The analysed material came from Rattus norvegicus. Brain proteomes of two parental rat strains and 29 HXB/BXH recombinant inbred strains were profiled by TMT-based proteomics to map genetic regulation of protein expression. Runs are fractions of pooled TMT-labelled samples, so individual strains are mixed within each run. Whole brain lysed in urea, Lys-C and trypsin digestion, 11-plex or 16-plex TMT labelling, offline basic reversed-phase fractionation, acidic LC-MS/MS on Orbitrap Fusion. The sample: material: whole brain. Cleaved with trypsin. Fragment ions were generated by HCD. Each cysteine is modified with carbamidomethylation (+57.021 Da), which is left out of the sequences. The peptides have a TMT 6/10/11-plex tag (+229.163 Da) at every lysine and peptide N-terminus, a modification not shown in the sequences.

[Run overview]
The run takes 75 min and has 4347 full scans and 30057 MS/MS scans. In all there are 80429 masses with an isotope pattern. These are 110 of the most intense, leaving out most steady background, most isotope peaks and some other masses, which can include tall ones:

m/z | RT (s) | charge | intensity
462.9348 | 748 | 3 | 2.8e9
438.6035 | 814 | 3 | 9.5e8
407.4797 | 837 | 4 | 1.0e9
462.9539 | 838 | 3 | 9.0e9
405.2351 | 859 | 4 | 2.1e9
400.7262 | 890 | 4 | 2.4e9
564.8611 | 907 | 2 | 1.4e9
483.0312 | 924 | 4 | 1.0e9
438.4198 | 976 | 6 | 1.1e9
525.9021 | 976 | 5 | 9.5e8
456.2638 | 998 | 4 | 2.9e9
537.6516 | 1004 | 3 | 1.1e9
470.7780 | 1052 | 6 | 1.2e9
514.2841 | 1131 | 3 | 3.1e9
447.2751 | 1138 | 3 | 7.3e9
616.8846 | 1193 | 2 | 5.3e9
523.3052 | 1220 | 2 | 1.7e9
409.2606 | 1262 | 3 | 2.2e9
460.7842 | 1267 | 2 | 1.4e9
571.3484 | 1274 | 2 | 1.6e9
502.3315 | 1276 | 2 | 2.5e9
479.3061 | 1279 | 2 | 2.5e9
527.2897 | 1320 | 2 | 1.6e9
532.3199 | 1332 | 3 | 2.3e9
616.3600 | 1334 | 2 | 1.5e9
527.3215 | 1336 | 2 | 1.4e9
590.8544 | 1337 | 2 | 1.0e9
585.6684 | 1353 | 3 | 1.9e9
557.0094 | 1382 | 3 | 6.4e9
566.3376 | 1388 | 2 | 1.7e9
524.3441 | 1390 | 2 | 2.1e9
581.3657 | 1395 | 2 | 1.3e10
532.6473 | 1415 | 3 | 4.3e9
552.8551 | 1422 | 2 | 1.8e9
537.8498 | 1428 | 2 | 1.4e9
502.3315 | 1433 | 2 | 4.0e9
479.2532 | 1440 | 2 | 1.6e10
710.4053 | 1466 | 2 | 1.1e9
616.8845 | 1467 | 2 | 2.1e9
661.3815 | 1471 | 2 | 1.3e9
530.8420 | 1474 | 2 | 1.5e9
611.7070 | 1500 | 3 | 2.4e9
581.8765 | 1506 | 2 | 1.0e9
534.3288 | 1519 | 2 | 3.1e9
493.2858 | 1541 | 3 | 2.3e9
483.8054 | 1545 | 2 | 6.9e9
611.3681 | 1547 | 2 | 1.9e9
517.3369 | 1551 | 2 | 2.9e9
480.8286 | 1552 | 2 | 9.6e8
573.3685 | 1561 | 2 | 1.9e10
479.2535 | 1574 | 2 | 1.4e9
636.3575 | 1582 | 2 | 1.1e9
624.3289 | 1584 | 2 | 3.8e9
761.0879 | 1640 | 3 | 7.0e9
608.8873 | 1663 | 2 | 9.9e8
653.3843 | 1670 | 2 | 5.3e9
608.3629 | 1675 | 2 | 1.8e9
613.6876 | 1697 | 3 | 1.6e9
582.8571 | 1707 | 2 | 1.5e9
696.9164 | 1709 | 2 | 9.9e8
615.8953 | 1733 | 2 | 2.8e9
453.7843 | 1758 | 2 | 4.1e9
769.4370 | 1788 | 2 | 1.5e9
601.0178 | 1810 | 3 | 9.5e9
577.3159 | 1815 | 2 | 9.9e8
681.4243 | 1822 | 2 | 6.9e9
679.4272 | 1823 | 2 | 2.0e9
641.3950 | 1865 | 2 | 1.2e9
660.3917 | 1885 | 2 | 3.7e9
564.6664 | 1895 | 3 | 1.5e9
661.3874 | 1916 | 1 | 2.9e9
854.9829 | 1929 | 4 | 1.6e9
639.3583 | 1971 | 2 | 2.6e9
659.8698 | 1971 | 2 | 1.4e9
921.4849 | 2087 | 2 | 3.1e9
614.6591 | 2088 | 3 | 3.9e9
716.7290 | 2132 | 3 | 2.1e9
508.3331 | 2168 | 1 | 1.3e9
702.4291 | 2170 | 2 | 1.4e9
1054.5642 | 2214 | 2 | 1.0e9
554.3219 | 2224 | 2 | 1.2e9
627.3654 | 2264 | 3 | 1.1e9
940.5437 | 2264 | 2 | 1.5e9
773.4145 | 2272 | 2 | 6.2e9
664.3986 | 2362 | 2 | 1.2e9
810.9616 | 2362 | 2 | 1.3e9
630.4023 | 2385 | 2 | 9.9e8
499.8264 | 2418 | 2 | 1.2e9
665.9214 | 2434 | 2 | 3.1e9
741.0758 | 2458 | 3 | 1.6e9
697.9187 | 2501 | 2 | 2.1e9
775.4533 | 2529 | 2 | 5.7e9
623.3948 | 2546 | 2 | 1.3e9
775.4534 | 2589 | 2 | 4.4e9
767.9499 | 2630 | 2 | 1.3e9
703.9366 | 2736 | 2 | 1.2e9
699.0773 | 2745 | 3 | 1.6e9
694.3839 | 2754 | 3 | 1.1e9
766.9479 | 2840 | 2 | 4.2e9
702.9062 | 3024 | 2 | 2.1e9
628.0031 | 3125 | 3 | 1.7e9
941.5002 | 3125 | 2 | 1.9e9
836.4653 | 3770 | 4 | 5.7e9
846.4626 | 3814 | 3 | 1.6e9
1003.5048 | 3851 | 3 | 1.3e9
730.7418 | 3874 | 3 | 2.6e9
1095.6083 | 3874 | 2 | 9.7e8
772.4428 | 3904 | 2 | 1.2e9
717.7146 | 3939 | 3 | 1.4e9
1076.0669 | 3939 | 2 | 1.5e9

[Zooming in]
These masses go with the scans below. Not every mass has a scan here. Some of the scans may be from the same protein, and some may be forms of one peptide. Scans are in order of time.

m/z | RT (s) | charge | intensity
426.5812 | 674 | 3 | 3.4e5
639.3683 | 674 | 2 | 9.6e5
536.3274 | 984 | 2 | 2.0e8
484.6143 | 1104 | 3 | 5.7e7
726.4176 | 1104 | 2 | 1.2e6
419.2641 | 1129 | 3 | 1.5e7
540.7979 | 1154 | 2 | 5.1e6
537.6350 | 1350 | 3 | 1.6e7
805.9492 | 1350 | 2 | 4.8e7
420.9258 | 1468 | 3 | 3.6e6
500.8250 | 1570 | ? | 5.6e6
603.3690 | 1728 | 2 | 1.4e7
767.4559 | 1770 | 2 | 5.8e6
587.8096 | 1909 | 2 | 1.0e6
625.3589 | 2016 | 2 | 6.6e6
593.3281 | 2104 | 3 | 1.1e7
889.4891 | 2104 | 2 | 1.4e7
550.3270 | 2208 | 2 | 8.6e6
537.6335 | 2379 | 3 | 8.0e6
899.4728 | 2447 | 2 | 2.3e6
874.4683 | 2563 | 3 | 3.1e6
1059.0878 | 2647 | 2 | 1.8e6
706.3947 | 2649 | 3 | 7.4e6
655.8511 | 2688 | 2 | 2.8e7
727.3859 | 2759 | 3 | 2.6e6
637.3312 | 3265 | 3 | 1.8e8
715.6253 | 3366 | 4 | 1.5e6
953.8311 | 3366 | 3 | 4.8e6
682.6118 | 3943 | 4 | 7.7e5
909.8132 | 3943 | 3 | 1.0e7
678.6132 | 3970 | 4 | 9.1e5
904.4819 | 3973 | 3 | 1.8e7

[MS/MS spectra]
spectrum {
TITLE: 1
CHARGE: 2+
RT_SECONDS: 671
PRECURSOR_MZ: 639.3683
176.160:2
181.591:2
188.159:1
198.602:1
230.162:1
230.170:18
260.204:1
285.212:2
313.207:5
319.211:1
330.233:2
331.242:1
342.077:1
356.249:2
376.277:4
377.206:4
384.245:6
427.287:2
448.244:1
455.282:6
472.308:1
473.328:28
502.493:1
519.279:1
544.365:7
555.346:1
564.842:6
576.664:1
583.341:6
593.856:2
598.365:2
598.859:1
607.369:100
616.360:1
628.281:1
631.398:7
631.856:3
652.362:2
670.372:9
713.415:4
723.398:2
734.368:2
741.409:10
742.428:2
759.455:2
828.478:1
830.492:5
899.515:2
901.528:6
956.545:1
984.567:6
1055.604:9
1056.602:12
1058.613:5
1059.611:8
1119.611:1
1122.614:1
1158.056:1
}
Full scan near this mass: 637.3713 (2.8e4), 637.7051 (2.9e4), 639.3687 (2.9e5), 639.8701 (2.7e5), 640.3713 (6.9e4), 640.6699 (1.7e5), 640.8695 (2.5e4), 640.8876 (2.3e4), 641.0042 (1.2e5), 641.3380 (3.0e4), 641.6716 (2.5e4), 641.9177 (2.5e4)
Peak annotations: tag ion (230.170), y1 (376.277), b1 (377.206), b2-CH4SO (384.245), b2 (448.244), b3-CH4SO (455.282), y2 (473.328), b3 (519.279), y3 (544.365), b4-CH4SO (583.341), precursor-CH4SO++ (607.369), y4 (631.398), b5-CH4SO (670.372), b5 (734.368), b6-CH4SO (741.409), y5-NH3 (742.428), y5 (759.455), y6 (830.492), y7 (901.528)
Leading candidate: M(+15.99)AAQSAPK
Confidence: secure
Protein: Chromatin target of PRMT1 protein (Chtop, Q498T2)

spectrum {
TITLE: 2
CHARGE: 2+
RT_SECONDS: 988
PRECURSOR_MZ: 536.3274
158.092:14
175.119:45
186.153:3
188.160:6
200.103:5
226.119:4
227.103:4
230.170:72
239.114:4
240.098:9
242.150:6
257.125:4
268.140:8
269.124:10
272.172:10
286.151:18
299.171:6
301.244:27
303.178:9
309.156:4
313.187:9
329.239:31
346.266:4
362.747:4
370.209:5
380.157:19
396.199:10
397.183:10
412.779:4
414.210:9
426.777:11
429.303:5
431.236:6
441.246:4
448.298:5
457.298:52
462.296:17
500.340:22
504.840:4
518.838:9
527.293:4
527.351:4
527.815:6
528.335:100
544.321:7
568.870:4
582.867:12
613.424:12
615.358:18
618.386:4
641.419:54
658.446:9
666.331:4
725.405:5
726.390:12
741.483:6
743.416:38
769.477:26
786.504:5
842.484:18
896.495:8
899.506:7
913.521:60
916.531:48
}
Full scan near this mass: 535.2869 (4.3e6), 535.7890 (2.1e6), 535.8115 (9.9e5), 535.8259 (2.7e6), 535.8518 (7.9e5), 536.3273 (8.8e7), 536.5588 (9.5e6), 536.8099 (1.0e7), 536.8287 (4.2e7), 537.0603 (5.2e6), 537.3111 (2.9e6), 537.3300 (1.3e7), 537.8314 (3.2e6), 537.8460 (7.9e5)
Peak annotations: y1-NH3 (158.092), y1 (175.119), int QA (200.103), tag ion (230.170), int LQ (242.150), int QQ (257.125), y2-NH3 (286.151), a1 (301.244), y2 (303.178), int QAL (313.187), b1 (329.239), int LQQ (370.209), y3-NH3 (414.210), a2 (429.303), y3 (431.236), int QALQ (441.246), b2 (457.298), a3 (500.340), y4-NH3 (527.293), precursor-NH3++ (527.815), b3 (528.335), y4 (544.321), a4 (613.424), y5 (615.358), b4 (641.419), y6-NH3 (726.390), a5 (741.483), y6 (743.416), b5 (769.477)
Leading candidate: VQALQQR
Confidence: secure
Protein: cGMP-dependent 3',5'-cyclic phosphodiesterase (Pde2a, Q01062)

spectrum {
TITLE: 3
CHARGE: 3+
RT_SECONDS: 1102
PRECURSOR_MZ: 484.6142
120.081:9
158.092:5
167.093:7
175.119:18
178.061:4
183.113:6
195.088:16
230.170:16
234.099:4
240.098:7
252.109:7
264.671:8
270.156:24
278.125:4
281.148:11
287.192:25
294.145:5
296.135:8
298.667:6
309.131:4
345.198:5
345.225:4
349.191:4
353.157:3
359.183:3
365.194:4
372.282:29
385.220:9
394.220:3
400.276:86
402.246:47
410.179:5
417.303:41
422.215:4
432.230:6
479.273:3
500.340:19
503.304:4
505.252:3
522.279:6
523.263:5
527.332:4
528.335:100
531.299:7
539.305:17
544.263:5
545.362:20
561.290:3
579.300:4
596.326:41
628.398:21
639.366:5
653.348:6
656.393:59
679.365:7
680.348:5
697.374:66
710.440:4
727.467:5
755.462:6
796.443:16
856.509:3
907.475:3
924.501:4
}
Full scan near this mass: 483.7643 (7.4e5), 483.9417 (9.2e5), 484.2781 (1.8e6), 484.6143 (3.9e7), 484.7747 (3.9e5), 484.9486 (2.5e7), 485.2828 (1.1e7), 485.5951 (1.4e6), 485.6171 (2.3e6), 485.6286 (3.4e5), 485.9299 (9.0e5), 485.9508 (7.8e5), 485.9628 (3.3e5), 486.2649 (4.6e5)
Peak annotations: y1-NH3 (158.092), int GH-CO (167.093), y1 (175.119), int GH (195.088), tag ion (230.170), int GHG (252.109), y5++ (270.156), int TGH-H2O (278.125), b1 (287.192), int TGH (296.135), y6++ (298.667), int GHGG (309.131), y3 (345.225), y7++ (349.191), int TGHG (353.157), int HGGL (365.194), a2 (372.282), y4-NH3 (385.220), b2 (400.276), y4 (402.246), a3 (500.340), y5-NH3 (522.279), b3 (528.335), y5 (539.305), y6-NH3 (579.300), y6 (596.326), a4 (628.398), b11++ (639.366), b4 (656.393), y7-H2O (679.365), y7-NH3 (680.348), y7 (697.374), a5 (727.467), b5 (755.462), y8 (796.443), b6 (856.509), y9-NH3 (907.475), y9 (924.501)
Leading candidate: GLQQVTGHGGLR
Confidence: secure
Protein: NADH dehydrogenase [ubiquinone] 1 alpha subcomplex subunit 12 (Ndufa12, F1LXA0)

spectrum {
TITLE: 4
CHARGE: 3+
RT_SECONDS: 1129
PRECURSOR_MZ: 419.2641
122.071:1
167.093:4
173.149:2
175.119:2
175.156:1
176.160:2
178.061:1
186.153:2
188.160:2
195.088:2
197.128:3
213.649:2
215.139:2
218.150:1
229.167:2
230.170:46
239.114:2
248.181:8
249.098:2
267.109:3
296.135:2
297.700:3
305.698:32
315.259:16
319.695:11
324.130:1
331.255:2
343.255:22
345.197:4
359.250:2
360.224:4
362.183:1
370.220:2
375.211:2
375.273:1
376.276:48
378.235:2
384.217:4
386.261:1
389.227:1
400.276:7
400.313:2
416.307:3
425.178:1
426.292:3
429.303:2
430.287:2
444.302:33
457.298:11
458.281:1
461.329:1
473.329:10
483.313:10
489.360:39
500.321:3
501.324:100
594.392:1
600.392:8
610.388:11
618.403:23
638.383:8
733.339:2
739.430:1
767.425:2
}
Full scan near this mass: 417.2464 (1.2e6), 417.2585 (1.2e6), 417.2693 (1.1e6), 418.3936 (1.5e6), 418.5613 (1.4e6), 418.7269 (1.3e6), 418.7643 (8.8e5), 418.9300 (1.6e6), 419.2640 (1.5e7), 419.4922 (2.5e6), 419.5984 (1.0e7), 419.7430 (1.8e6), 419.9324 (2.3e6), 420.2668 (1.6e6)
Peak annotations: int GH-CO (167.093), int GH (195.088), tag ion (230.170), int HE-CO (239.114), int HE-H2O (249.098), int HE (267.109), int TGH (296.135), a1 (315.259), b4++ (319.695), int GHE (324.130), b1 (343.255), y1-NH3 (359.250), b5-H2O++ (375.211), y1 (376.276), y4++ (378.235), b5++ (384.217), a2 (416.307), int TGHE (425.178), b2-H2O (426.292), b2 (444.302), a3 (473.329), b3-H2O (483.313), y2 (489.360), b3 (501.324), y3-H2O (600.392), a4 (610.388), y3 (618.403), b4 (638.383), a5 (739.430), b5 (767.425)
Leading candidate: ITGHELK
Confidence: secure
Protein: Haloacid dehalogenase like hydrolase domain containing 5 (Hdhd5, D3ZQB6)

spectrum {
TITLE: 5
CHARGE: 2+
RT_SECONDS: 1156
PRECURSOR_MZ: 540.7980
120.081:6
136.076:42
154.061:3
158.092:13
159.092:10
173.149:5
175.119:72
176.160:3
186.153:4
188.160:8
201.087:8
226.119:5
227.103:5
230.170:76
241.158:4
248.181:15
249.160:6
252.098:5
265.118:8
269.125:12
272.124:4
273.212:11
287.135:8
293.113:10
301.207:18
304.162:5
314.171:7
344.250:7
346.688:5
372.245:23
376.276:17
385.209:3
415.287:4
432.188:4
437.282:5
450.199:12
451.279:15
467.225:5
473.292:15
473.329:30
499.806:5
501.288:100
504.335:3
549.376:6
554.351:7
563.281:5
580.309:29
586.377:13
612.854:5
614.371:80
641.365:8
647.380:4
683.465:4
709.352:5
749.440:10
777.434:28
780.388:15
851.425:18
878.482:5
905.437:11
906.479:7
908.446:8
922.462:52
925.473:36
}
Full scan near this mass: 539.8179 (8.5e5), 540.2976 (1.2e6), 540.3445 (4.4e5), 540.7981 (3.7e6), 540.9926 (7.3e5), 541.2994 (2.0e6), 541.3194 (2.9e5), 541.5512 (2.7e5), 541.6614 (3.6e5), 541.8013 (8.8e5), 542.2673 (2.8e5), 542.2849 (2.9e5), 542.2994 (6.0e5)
Peak annotations: immonium Y (136.076), y1-NH3 (158.092), y1 (175.119), int AE (201.087), tag ion (230.170), int YE-CO (265.118), a1 (273.212), y2-NH3 (287.135), int YE (293.113), b1 (301.207), y2 (304.162), int AEL (314.171), a2 (344.250), b2 (372.245), y3-NH3 (450.199), y3 (467.225), a3 (473.292), b3 (501.288), y4-NH3 (563.281), y4 (580.309), a4 (586.377), b4 (614.371), y5 (709.352), a5 (749.440), b5 (777.434), y6 (780.388), a6 (878.482), b6 (906.479)
Leading candidate: AAELYER
Confidence: secure
Protein: cGMP-dependent 3',5'-cyclic phosphodiesterase (Pde2a, Q01062)

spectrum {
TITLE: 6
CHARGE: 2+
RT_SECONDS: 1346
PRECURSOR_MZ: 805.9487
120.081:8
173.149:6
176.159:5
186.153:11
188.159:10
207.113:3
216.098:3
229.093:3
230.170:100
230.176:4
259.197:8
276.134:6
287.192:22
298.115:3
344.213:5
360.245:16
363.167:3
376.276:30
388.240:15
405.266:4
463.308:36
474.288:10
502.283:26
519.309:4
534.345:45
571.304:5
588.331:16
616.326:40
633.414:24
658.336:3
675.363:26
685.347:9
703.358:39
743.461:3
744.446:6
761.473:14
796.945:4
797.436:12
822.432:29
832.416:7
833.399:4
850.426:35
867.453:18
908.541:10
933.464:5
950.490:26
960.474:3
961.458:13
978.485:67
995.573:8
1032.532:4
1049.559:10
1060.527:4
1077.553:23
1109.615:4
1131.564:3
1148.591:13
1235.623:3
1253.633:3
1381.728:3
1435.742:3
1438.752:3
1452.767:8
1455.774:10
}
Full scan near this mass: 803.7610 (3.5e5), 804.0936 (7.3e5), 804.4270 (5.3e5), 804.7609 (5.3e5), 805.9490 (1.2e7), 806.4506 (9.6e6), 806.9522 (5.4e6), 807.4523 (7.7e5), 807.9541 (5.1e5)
Peak annotations: immonium F (120.081), int TN (216.098), int NN (229.093), tag ion (230.170), a1 (259.197), int FQ (276.134), b1 (287.192), a2 (360.245), int SFQ (363.167), y1 (376.276), b2 (388.240), y2 (463.308), a3 (474.288), b3 (502.283), y3 (534.345), a4 (588.331), b4 (616.326), y4 (633.414), a5 (675.363), b5-H2O (685.347), b5 (703.358), y5-H2O (743.461), y5-NH3 (744.446), y5 (761.473), precursor-H2O++ (796.945), precursor-NH3++ (797.436), a6 (822.432), b6-H2O (832.416), b6-NH3 (833.399), b6 (850.426), y6 (908.541), a7 (950.490), b7-H2O (960.474), b7-NH3 (961.458), b7 (978.485), y7 (995.573), a8 (1049.559), b8-NH3 (1060.527), b8 (1077.553), y8 (1109.615), b9-NH3 (1131.564), b9 (1148.591), b10 (1235.623)
Leading candidate: GTNNSFQVASK
Confidence: secure
Protein: cGMP-dependent 3',5'-cyclic phosphodiesterase (Pde2a, Q01062)

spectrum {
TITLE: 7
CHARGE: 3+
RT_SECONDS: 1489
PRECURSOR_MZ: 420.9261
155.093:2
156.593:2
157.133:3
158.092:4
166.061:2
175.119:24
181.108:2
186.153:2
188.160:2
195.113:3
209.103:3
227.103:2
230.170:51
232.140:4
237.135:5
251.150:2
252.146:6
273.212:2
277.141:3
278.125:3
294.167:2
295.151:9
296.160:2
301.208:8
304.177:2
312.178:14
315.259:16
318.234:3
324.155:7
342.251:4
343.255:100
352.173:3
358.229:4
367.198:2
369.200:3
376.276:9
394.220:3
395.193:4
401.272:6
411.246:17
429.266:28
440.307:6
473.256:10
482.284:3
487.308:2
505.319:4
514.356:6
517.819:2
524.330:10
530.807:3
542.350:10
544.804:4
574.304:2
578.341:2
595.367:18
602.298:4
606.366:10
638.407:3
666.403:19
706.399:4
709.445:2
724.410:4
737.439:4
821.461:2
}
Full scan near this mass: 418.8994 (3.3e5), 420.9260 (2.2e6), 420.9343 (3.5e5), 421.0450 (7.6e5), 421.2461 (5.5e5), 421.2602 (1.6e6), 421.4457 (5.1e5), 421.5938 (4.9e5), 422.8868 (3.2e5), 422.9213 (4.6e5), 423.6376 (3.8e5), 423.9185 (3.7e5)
Peak annotations: y2++ (156.593), y1-NH3 (158.092), y1 (175.119), int PP (195.113), int PE (227.103), tag ion (230.170), int VH (237.135), y2-H2O (294.167), y2-NH3 (295.151), y2 (312.178), a1 (315.259), int PPE (324.155), b1 (343.255), y3-NH3 (394.220), int PPEA (395.193), y3 (411.246), b2 (440.307), y4 (524.330), y5-NH3 (578.341), y5 (595.367), a4 (638.407), b4 (666.403), y6-H2O (706.399), a5 (709.445), y6 (724.410), b5 (737.439), y7 (821.461)
Leading candidate: LPPEALVHR
Confidence: secure
Protein: Ras and Rab interactor 1 (Rin1, P97680)

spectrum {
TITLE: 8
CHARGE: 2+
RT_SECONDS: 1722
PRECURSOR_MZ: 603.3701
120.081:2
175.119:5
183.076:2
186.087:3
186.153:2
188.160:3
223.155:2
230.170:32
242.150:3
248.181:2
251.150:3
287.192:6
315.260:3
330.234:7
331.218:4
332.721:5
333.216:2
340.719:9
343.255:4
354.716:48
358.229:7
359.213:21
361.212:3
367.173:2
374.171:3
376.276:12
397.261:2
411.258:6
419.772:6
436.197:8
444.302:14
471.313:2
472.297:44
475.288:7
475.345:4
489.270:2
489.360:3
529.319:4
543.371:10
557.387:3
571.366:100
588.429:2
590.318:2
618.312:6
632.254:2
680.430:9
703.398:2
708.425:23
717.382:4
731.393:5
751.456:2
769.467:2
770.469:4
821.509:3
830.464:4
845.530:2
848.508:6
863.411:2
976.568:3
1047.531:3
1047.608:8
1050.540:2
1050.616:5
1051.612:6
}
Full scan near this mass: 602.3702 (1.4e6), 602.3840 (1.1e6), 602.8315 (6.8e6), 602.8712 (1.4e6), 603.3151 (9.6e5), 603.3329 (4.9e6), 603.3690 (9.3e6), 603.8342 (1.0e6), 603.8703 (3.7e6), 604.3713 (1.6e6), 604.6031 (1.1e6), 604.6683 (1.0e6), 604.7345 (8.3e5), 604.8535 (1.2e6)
Peak annotations: immonium F (120.081), tag ion (230.170), b1 (287.192), a2 (330.234), b2 (358.229), y1 (376.276), y2 (475.345), a5 (703.398), b5 (731.393), y4 (751.456), b6 (830.464), y5 (848.508)
Leading candidate: GAPFEVK
Confidence: favoured
Protein: Aminoacyl tRNA synthetase complex-interacting multifunctional protein 1 (Aimp1, Q4G079), if the peptide is right

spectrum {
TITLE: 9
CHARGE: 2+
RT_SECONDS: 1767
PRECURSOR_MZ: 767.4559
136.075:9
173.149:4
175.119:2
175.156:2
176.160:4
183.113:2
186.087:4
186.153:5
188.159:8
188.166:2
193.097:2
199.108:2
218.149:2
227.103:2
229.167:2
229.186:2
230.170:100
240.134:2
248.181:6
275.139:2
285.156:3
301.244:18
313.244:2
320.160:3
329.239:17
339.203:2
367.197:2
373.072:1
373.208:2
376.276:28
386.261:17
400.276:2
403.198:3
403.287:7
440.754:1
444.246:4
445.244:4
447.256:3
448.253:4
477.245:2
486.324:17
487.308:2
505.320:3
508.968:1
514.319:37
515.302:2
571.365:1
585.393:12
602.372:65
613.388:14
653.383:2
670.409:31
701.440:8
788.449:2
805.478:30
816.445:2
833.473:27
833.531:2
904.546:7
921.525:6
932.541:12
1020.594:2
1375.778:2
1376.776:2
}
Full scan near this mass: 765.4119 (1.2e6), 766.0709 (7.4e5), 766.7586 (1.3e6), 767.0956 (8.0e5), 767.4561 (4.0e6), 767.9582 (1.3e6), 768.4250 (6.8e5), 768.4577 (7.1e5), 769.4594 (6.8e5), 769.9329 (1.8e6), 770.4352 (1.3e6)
Peak annotations: immonium Y (136.075), int GQ (186.087), int PE-CO (199.108), int PE (227.103), tag ion (230.170), int GQV (285.156), a1 (301.244), int VGY (320.160), b1 (329.239), y1 (376.276), b2 (386.261), a3 (486.324), y2-H2O (487.308), y2 (505.320), b3 (514.319), a4 (585.393), y3 (602.372), b4 (613.388), b5-NH3 (653.383), b5 (670.409), y4 (701.440), a6 (805.478), b6-NH3 (816.445), b6 (833.473), a7 (904.546), y6 (921.525), b7 (932.541), y7 (1020.594)
Leading candidate: VGQVGYVPEK
Confidence: secure
Protein: F-BAR and double SH3 domains protein 2 (Fchsd2, A0A0G2K219)

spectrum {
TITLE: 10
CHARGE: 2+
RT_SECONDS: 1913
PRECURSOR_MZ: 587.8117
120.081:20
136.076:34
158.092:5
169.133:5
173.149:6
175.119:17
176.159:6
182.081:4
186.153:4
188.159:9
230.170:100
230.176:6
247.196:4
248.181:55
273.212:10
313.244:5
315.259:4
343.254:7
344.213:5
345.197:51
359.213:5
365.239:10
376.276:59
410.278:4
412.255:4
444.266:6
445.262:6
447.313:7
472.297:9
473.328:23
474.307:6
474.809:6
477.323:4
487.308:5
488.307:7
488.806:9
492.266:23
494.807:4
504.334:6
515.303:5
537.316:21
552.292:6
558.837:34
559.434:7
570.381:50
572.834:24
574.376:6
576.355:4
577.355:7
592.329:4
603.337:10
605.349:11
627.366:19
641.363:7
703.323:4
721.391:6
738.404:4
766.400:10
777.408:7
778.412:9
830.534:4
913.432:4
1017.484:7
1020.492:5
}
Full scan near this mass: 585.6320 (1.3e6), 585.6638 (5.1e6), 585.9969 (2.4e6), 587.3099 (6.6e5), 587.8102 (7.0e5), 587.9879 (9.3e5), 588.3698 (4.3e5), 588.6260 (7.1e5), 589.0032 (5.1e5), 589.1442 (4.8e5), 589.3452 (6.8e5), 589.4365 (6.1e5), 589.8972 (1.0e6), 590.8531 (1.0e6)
Peak annotations: immonium Y (136.076), y1-NH3 (158.092), y1 (175.119), tag ion (230.170), a1 (315.259), b1 (343.254), b2 (472.297), b3 (603.337), y5 (703.323), a4 (738.404), b4 (766.400)
Leading candidate: LEMYYAR
Confidence: favoured
Protein: Transmembrane protein 74B (Tmem74b, F1LVZ8), if the peptide is right

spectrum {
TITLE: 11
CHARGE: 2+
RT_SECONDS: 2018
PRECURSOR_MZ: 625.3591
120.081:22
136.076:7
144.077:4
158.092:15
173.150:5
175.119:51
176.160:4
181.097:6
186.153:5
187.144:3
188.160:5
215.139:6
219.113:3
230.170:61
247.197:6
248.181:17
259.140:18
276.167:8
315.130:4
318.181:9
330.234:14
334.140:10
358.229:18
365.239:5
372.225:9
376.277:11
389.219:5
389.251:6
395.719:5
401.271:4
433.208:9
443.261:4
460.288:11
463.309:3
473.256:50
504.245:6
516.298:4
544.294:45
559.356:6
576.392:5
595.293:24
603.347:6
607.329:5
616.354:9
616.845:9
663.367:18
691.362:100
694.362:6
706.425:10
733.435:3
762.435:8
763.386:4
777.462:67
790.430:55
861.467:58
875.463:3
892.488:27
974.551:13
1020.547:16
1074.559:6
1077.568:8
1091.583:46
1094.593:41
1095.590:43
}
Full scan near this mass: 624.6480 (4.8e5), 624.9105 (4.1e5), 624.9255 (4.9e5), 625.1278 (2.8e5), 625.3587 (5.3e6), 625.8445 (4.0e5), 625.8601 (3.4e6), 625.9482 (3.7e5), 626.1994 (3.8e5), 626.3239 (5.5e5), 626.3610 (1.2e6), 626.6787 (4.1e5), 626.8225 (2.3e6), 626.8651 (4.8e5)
Peak annotations: immonium F (120.081), y1-NH3 (158.092), y1 (175.119), int LT-CO (187.144), int LT (215.139), int AF (219.113), tag ion (230.170), y2-NH3 (259.140), y2 (276.167), int AFV (318.181), a1 (330.234), int DAF (334.140), b1 (358.229), y3-NH3 (372.225), int AFVA (389.219), y3 (389.251), int DAFV (433.208), y4-NH3 (443.261), y4 (460.288), b2 (473.256), a3 (516.298), b3 (544.294), y5 (559.356), precursor-H2O++ (616.354), precursor-NH3++ (616.845), a4 (663.367), b4 (691.362), y6 (706.425), a5 (762.435), y7 (777.462), b5 (790.430), b6 (861.467), y8-NH3 (875.463), y8 (892.488), b7 (974.551)
Leading candidate: QDAFVALTR
Confidence: secure
Protein: leucine--tRNA ligase (Lars2, A0A8I5ZU78)

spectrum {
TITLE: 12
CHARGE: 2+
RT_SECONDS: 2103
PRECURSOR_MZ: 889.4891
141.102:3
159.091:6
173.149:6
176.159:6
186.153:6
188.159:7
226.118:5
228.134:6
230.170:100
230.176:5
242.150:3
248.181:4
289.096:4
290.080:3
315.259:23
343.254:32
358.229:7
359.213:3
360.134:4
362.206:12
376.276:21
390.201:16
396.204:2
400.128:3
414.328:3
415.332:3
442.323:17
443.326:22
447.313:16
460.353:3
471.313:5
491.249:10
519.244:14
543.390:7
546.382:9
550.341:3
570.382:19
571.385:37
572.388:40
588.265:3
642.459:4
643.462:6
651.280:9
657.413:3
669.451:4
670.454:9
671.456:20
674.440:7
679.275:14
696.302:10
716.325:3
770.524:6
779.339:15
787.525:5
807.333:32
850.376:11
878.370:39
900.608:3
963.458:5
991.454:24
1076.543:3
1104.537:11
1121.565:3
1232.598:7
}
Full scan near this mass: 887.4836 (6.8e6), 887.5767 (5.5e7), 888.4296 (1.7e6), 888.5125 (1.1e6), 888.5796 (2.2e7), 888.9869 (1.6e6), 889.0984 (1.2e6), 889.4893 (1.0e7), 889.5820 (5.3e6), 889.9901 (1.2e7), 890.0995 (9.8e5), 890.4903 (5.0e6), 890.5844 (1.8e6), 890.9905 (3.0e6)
Peak annotations: tag ion (230.170), int CQA (360.134), a1 (362.206), y1 (376.276), b1 (390.201), y2 (447.313), a2 (491.249), b2 (519.244), y3 (546.382), a3 (651.280), y4-NH3 (657.413), y4 (674.440), b3 (679.275), a4 (779.339), y5 (787.525), b4 (807.333), a5 (850.376), b5 (878.370), y6 (900.608), a6 (963.458), b6 (991.454), a7 (1076.543), b7 (1104.537), b8 (1232.598)
Leading candidate: CECQALLQVAK
Confidence: secure
Protein: cGMP-dependent 3',5'-cyclic phosphodiesterase (Pde2a, Q01062)

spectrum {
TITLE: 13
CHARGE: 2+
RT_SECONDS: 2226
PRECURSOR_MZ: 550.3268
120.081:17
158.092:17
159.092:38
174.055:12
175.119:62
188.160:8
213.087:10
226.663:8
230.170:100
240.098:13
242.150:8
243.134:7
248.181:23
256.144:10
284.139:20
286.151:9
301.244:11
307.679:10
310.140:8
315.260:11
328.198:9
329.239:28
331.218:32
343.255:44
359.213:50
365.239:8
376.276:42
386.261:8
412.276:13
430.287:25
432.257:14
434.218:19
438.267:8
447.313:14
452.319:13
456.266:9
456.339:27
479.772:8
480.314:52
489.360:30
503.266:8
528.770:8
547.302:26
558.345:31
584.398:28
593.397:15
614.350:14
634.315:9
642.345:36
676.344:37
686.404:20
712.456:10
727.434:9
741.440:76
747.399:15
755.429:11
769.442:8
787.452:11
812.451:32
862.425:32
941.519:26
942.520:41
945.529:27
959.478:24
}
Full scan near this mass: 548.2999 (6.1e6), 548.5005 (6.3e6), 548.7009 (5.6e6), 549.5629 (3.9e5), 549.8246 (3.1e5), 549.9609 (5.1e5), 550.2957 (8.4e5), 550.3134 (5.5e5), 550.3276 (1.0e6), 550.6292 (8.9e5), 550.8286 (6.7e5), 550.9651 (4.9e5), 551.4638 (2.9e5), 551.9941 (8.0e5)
Peak annotations: y1-NH3 (158.092), immonium W (159.092), y1 (175.119), tag ion (230.170), y3-NH3 (328.198), a1 (331.218), b1 (359.213), b2 (456.266), a3 (614.350), b3 (642.345), a4 (727.434), y6 (741.440), b4 (755.429), b5 (812.451)
Leading candidate: EPWIGLR
Confidence: secure
Protein: C-type lectin domain family 2 member L (Clec2l, Q0ZCA7)

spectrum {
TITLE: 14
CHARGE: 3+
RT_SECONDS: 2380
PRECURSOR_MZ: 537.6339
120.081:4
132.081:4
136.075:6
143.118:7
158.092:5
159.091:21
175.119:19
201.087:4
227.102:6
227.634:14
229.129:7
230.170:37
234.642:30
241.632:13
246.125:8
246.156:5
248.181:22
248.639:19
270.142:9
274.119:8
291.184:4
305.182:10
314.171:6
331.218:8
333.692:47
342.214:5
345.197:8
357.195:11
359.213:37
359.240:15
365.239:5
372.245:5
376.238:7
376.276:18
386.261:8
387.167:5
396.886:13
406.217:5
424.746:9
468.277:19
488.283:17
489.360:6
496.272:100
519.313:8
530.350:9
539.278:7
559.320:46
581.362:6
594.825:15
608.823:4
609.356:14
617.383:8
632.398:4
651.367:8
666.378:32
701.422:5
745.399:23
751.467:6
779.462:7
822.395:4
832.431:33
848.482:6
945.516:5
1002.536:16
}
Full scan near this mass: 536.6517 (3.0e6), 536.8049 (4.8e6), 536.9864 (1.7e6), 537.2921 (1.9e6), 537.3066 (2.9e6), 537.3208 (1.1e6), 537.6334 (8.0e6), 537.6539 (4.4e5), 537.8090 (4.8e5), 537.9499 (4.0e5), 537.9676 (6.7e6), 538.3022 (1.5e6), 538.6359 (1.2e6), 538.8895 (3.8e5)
Peak annotations: y1-NH3 (158.092), immonium W (159.091), y1 (175.119), int AE (201.087), y2-NH3 (229.129), tag ion (230.170), int SW-CO (246.125), y2 (246.156), b2++ (248.639), int SW (274.119), b3++ (305.182), int AEL (314.171), a1 (331.218), b4++ (333.692), y3-NH3 (342.214), b1 (359.213), y3 (359.240), int WAE (387.167), b6-H2O++ (424.746), a2 (468.277), y4 (488.283), b2 (496.272), y5 (559.320), a3 (581.362), b3 (609.356), b4 (666.378), y6 (745.399), a5 (751.467), b5 (779.462), y7 (832.431), b6-H2O (848.482), y8 (945.516), y9 (1002.536)
Leading candidate: EHLGLSWAELAR
Confidence: secure
Protein: Ankyrin 1 (Ank1, A0A8I5ZJ94)

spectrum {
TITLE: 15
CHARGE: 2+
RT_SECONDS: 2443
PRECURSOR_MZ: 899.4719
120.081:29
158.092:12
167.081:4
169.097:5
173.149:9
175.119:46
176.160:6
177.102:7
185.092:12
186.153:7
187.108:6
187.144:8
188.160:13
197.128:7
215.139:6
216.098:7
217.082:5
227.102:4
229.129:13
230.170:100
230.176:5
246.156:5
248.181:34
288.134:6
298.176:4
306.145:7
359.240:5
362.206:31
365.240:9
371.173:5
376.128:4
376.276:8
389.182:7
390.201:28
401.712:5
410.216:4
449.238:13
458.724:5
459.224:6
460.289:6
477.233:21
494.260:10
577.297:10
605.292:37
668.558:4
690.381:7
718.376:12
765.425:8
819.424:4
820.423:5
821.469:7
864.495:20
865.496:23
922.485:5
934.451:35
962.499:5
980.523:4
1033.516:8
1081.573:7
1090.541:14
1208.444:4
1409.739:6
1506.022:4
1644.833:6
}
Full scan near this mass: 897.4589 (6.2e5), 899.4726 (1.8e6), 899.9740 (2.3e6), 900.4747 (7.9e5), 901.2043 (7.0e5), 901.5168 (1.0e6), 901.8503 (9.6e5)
Peak annotations: immonium F (120.081), y1-NH3 (158.092), y1 (175.119), int LT-CO (187.144), int LT-H2O (197.128), int LT (215.139), int SQ (216.098), int TD (217.082), y2-NH3 (229.129), tag ion (230.170), y2 (246.156), int GFT-H2O (288.134), int GFT (306.145), y3 (359.240), a1 (362.206), b1 (390.201), a2 (449.238), b2-H2O (459.224), y4 (460.289), b2 (477.233), a3 (577.297), b3 (605.292), a4 (690.381), b4 (718.376), y7 (765.425), b5 (819.424), y8 (864.495), b6 (934.451), y9-NH3 (962.499), b7 (1033.516), b8 (1090.541)
Leading candidate: CSQLTDVGFTTLAR
Confidence: secure
Protein: F-box and leucine-rich repeat protein 20 (Fbxl20, A0ABK0LPF2)

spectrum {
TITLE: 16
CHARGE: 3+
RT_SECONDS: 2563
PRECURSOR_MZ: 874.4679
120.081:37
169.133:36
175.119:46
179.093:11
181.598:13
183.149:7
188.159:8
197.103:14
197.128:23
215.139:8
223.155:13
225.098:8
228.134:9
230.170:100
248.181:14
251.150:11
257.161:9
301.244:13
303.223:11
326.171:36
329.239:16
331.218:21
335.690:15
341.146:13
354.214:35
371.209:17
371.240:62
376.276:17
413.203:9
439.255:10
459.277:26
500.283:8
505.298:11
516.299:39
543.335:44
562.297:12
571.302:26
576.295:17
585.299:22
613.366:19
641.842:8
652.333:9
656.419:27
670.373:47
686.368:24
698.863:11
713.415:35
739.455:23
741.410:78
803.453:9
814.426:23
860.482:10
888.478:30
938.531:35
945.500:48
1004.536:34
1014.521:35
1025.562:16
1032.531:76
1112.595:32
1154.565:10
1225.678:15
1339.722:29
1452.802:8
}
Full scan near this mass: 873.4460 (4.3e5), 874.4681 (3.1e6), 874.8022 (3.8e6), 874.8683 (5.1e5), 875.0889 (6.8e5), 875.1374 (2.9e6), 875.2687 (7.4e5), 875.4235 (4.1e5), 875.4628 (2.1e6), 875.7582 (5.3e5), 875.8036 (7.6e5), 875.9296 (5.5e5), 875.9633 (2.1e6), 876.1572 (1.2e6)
Peak annotations: immonium F (120.081), int PV-CO (169.133), y1 (175.119), int SH-CO (197.103), int PV (197.128), int HL-CO (223.155), int SH (225.098), int LN (228.134), tag ion (230.170), int HL (251.150), y2-NH3 (257.161), a1 (303.223), int PVE (326.171), b1 (331.218), y3-NH3 (354.214), y3 (371.240), int SPVE (413.203), int PVEI (439.255), b2 (459.277), y4 (500.283), b3 (516.299), b10-H2O++ (576.295), b10++ (585.299), y5 (613.366), b11++ (641.842), b5 (670.373), b12++ (698.863), a6 (713.415), b6 (741.410), a7 (860.482), b7 (888.478), y8 (938.531), b8 (945.500), a9 (1004.536), b9-H2O (1014.521), y9 (1025.562), b9 (1032.531), y10 (1112.595), y11 (1225.678), y12 (1339.722), y13 (1452.802)
Leading candidate: TQGPGAFGSHLNLSSPVEIEPVR
Confidence: secure
Protein: Ras and Rab interactor 1 (Rin1, P97680)

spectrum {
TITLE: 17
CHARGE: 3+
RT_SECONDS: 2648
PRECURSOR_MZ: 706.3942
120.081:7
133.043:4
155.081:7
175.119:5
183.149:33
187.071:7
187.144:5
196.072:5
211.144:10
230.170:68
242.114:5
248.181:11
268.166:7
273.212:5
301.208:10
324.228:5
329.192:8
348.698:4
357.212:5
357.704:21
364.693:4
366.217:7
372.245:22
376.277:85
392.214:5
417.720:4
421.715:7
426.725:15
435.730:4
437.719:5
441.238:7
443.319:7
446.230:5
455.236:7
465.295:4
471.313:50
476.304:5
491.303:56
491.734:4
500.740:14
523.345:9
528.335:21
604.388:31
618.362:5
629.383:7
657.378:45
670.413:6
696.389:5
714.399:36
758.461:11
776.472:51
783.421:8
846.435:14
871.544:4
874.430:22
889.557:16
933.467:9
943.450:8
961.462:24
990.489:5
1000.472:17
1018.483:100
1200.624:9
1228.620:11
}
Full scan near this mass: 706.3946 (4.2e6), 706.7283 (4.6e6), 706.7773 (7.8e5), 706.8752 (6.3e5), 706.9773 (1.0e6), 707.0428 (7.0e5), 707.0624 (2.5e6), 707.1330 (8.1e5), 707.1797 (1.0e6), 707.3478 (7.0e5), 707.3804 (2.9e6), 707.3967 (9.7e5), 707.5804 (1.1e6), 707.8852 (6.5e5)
Peak annotations: immonium C(cam) (133.043), int GP (155.081), int PL-CO (183.149), int GE (187.071), int PL (211.144), tag ion (230.170), int SGP (242.114), int GPL (268.166), a1 (273.212), b1 (301.208), int PLL (324.228), b2 (372.245), y1 (376.277), a3 (443.319), b3 (471.313), y2 (491.303), b4 (528.335), y3 (604.388), a5 (629.383), b5 (657.378), b6-H2O (696.389), b6 (714.399), y5-H2O (758.461), y5 (776.472), a7 (846.435), y6-H2O (871.544), b7 (874.430), y6 (889.557), a8 (933.467), b8-H2O (943.450), b8 (961.462), a9 (990.489), b9-H2O (1000.472), b9 (1018.483), a11 (1200.624), b11 (1228.620)
Leading candidate: AAVGEGCSGPLLATLDK
Confidence: secure
Protein: Fucose kinase (Fcsk, A0ABK0LNN2)

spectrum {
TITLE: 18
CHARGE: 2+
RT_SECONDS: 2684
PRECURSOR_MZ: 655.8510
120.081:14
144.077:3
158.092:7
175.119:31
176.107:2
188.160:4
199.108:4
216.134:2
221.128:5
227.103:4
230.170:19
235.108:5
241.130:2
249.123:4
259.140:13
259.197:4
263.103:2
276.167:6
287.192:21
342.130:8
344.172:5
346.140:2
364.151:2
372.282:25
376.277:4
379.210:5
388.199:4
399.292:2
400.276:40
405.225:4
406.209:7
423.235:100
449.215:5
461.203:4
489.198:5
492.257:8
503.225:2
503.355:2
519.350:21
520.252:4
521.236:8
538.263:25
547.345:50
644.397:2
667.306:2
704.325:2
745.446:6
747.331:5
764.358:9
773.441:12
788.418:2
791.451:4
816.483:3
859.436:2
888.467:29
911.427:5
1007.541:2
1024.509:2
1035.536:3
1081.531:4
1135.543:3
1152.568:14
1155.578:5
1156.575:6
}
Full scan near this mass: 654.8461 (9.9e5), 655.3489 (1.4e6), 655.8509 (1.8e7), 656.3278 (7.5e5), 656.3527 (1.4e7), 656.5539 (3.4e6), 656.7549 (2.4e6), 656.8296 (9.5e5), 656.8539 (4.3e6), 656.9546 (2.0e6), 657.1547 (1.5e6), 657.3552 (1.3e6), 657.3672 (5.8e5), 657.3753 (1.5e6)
Peak annotations: immonium F (120.081), y1-NH3 (158.092), y1 (175.119), int FT-CO (221.128), tag ion (230.170), int DF-CO (235.108), int FT (249.123), y2-NH3 (259.140), int DF (263.103), y2 (276.167), int DFT-H2O (346.140), int DFT (364.151), y3-H2O (405.225), y3-NH3 (406.209), y3 (423.235), y4-H2O (520.252), y4-NH3 (521.236), y4 (538.263), a5 (745.446), b5 (773.441), b6 (888.467), a7 (1007.541), b7 (1035.536)
Leading candidate: ADIMIDFTR
Confidence: uncertain
Protein: Stromelysin-3 (Mmp11, Q499S5), if the peptide is right

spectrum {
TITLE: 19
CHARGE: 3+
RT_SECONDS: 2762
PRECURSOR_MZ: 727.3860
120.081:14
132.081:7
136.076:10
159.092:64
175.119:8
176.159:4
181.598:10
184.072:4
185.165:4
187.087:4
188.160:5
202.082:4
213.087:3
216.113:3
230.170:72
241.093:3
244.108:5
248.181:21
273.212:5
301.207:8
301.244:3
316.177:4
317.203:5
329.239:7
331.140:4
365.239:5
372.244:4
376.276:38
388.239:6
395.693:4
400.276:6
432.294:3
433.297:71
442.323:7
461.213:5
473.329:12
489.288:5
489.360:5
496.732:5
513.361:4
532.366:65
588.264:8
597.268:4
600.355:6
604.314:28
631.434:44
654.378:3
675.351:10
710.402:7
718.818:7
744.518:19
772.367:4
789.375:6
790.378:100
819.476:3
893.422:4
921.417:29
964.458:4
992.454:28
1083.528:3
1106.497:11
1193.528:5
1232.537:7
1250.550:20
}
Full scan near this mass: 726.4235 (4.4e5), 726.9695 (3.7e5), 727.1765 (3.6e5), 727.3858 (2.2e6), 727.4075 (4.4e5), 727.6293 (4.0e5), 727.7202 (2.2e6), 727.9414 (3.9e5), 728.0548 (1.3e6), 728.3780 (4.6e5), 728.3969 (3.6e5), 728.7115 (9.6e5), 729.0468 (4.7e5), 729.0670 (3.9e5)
Peak annotations: immonium W (159.092), int NS-H2O (184.072), int NS (202.082), int GW-CO (216.113), tag ion (230.170), int GW (244.108), b1 (317.203), int SGW (331.140), y1 (376.276), b2 (388.239), y2 (433.297), b3 (489.288), y3 (532.366), b4 (604.314), y4 (631.434), b5 (675.351), y5 (744.518), b6-H2O (772.367), b6 (790.378), a7 (893.422), b7 (921.417), a8 (964.458), b8 (992.454), b9 (1106.497), b10 (1193.528), b11-H2O (1232.537), b11 (1250.550)
Leading candidate: SATDADMANSGWLVVGK
Confidence: secure
Protein: Golgi brefeldin A resistant guanine nucleotide exchange factor 1 (Gbf1, F1M8X9)

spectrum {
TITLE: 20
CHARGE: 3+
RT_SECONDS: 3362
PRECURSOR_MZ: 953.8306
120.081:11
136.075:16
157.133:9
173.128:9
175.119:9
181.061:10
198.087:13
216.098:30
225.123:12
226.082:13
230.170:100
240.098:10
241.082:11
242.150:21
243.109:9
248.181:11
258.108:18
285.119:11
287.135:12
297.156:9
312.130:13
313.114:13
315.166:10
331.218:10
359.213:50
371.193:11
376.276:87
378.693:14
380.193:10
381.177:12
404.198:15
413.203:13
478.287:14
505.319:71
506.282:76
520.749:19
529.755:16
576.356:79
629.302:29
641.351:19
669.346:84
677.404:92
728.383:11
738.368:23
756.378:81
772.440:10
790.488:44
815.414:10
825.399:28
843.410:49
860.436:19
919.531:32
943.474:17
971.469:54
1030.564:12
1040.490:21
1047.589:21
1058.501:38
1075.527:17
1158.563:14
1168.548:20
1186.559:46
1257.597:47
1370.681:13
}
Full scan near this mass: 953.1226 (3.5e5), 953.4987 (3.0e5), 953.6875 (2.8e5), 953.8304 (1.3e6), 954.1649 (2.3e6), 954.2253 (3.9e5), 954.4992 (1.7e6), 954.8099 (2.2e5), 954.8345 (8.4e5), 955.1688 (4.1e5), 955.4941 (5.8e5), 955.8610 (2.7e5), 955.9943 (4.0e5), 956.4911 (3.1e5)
Peak annotations: immonium F (120.081), immonium Y (136.075), int SQ-H2O (198.087), int SQ (216.098), tag ion (230.170), int QE-H2O (240.098), int LQ (242.150), int QN (243.109), int QE (258.108), int SQA (287.135), int NSL-H2O (297.156), int NSL (315.166), a1 (331.218), b1 (359.213), int LQE (371.193), y1 (376.276), a2 (478.287), y2 (505.319), b2 (506.282), y3 (576.356), a3 (641.351), b3 (669.346), y4 (677.404), a4 (728.383), b4-H2O (738.368), b4 (756.378), y5 (790.488), a5 (815.414), b5-H2O (825.399), b5 (843.410), y6 (919.531), a6 (943.474), b6 (971.469), y7-NH3 (1030.564), b7-H2O (1040.490), y7 (1047.589), b7 (1058.501), a8 (1158.563), b8-H2O (1168.548), b8 (1186.559), b9 (1257.597), b10 (1370.681)
Leading candidate: EFYSSQSQALQNSLQELTAEK
Confidence: secure
Protein: Pleckstrin homology domain-containing family D member 1 (Plekhd1, B1WBU8)

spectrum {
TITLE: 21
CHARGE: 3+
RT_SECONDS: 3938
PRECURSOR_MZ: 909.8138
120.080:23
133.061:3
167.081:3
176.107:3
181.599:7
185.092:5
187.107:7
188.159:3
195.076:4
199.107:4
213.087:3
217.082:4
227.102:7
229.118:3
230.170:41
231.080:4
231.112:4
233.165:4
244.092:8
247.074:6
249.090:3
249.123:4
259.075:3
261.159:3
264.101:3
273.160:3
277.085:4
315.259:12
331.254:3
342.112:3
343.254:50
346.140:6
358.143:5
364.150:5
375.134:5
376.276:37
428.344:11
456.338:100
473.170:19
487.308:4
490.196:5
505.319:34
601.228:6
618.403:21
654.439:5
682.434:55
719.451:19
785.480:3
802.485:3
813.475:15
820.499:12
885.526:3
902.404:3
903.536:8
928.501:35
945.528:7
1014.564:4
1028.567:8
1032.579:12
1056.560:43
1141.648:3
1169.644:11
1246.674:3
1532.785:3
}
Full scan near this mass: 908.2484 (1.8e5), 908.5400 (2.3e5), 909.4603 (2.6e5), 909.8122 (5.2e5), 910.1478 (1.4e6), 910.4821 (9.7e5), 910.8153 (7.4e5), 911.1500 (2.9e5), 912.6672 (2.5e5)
Peak annotations: immonium F (120.080), int PE-CO (199.107), int TD (217.082), int PE (227.102), int VE (229.118), tag ion (230.170), int M(+15.99)T-H2O (231.080), int FT-H2O (231.112), int IF-CO (233.165), int DQ (244.092), int MD (247.074), int M(+15.99)T (249.090), int FT (249.123), int EM(+15.99)-H2O (259.075), int IF (261.159), int EM(+15.99) (277.085), a1 (315.259), b1 (343.254), int FTD-H2O (346.140), int PEM (358.143), int FTD (364.150), int MDQ (375.134), y1 (376.276), a2 (428.344), b2 (456.338), int PEMD (473.170), y2-H2O (487.308), y2 (505.319), int PEMDQ (601.228), y3 (618.403), a4 (654.439), b4 (682.434), y4 (719.451), a5 (785.480), y5-H2O (802.485), b5 (813.475), y5 (820.499), y6-CH4SO (903.536), b6 (928.501), a7 (1028.567), y7-CH4SO (1032.579), b7 (1056.560), a8 (1141.648), b8 (1169.644), y9-CH4SO (1246.674), b11 (1532.785)
Leading candidate: LIPEMDQIFTDVEM(+15.99)TTLEK
Confidence: secure
Protein: Hypoxia up-regulated protein 1 (Hyou1, Q63617)

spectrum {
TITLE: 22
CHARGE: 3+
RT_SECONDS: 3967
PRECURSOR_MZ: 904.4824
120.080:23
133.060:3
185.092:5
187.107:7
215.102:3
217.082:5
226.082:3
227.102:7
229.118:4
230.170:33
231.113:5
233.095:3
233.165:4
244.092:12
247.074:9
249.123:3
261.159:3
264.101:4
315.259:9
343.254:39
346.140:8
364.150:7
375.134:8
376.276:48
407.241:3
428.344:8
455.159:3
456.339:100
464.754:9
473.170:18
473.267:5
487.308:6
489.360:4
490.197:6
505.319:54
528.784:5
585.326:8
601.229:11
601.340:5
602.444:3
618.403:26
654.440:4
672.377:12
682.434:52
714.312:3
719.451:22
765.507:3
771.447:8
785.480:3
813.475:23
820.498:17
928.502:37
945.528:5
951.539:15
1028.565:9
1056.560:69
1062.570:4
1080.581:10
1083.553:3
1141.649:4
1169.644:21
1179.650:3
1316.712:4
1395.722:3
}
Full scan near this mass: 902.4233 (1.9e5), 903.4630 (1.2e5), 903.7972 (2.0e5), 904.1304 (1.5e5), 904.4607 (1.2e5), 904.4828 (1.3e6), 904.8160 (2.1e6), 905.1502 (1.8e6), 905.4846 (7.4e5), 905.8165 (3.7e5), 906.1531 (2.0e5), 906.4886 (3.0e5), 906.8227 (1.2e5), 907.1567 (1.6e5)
Compared with scan 21, the neutral mass is about 15.99 Da lighter. The peaks in common include scan 21's b6, b7, b8, y1, y2, y3, y4 and y5.
Peak annotations: immonium F (120.080), int DV-CO (187.107), int DV (215.102), int TD (217.082), int PE (227.102), int VE (229.118), tag ion (230.170), int FT-H2O (231.113), int MT (233.095), int IF-CO (233.165), int DQ (244.092), int MD (247.074), int FT (249.123), int IF (261.159), a1 (315.259), b1 (343.254), int FTD-H2O (346.140), int FTD (364.150), int MDQ (375.134), y1 (376.276), a2 (428.344), b2 (456.339), int PEMD (473.170), y2-H2O (487.308), y2 (505.319), int PEMDQ (601.229), y3 (618.403), a4 (654.440), b4 (682.434), int PEMDQI (714.312), y4 (719.451), a5 (785.480), b5 (813.475), y5 (820.498), b6 (928.502), y6 (951.539), a7 (1028.565), b7 (1056.560), y7-H2O (1062.570), y7 (1080.581), a8 (1141.649), b8 (1169.644), y8 (1179.650), b9 (1316.712), y10 (1395.722)
Leading candidate: LIPEMDQIFTDVEMTTLEK
Confidence: secure
Protein: Hypoxia up-regulated protein 1 (Hyou1, Q63617)

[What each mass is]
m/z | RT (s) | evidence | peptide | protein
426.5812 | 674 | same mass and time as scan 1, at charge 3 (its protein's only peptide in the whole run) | M(+15.99)AAQSAPK | Chtop (rests on one peptide)
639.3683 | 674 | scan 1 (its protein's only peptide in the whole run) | M(+15.99)AAQSAPK | Chtop (rests on one peptide)
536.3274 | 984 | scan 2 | VQALQQR | Pde2a
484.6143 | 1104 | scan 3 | GLQQVTGHGGLR | Ndufa12
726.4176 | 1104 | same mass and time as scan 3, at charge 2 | GLQQVTGHGGLR | Ndufa12
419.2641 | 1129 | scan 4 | ITGHELK | Hdhd5
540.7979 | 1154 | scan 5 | AAELYER | Pde2a
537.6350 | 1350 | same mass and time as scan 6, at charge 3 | GTNNSFQVASK | Pde2a
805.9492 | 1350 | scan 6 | GTNNSFQVASK | Pde2a
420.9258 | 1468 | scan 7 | LPPEALVHR | Rin1
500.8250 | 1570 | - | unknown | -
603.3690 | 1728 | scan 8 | GAPFEVK (uncertain) | Aimp1, if the peptide is right
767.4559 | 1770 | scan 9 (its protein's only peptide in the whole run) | VGQVGYVPEK | Fchsd2 (rests on one peptide)
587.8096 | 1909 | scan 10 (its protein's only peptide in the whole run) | LEMYYAR (uncertain) | Tmem74b, if the peptide is right (rests on one peptide)
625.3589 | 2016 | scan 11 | QDAFVALTR | Lars2
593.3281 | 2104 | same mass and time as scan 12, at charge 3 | CECQALLQVAK | Pde2a
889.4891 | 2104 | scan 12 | CECQALLQVAK | Pde2a
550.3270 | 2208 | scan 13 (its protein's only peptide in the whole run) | EPWIGLR | Clec2l (rests on one peptide)
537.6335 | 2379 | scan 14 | EHLGLSWAELAR | Ank1
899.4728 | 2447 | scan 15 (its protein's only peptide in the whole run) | CSQLTDVGFTTLAR | Fbxl20 (rests on one peptide)
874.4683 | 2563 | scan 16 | TQGPGAFGSHLNLSSPVEIEPVR | Rin1
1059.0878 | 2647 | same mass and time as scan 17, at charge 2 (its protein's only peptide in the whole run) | AAVGEGCSGPLLATLDK | Fcsk (rests on one peptide)
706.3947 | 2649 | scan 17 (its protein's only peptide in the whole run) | AAVGEGCSGPLLATLDK | Fcsk (rests on one peptide)
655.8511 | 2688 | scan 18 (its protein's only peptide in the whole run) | ADIMIDFTR (only a guess) | Mmp11, if the peptide is right (rests on one peptide)
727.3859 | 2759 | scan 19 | SATDADMANSGWLVVGK | Gbf1
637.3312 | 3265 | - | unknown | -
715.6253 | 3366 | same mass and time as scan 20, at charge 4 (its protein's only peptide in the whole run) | EFYSSQSQALQNSLQELTAEK | Plekhd1 (rests on one peptide)
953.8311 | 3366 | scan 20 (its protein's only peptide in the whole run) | EFYSSQSQALQNSLQELTAEK | Plekhd1 (rests on one peptide)
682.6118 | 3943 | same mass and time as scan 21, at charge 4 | LIPEMDQIFTDVEM(+15.99)TTLEK | Hyou1
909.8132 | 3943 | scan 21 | LIPEMDQIFTDVEM(+15.99)TTLEK | Hyou1
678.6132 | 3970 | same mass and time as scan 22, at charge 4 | LIPEMDQIFTDVEMTTLEK | Hyou1
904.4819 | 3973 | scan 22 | LIPEMDQIFTDVEMTTLEK | Hyou1

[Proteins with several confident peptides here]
- Scans 2, 5, 6 and 12: 4 peptides of cGMP-dependent 3',5'-cyclic phosphodiesterase (Pde2a, Q01062). These scans cover residues 182-188, 379-389, 690-700 and 869-875 of its 928 residues.
- Scans 7 and 16: 2 peptides of Ras and Rab interactor 1 (Rin1, P97680). These scans cover residues 474-496 and 684-692 of its 774 residues.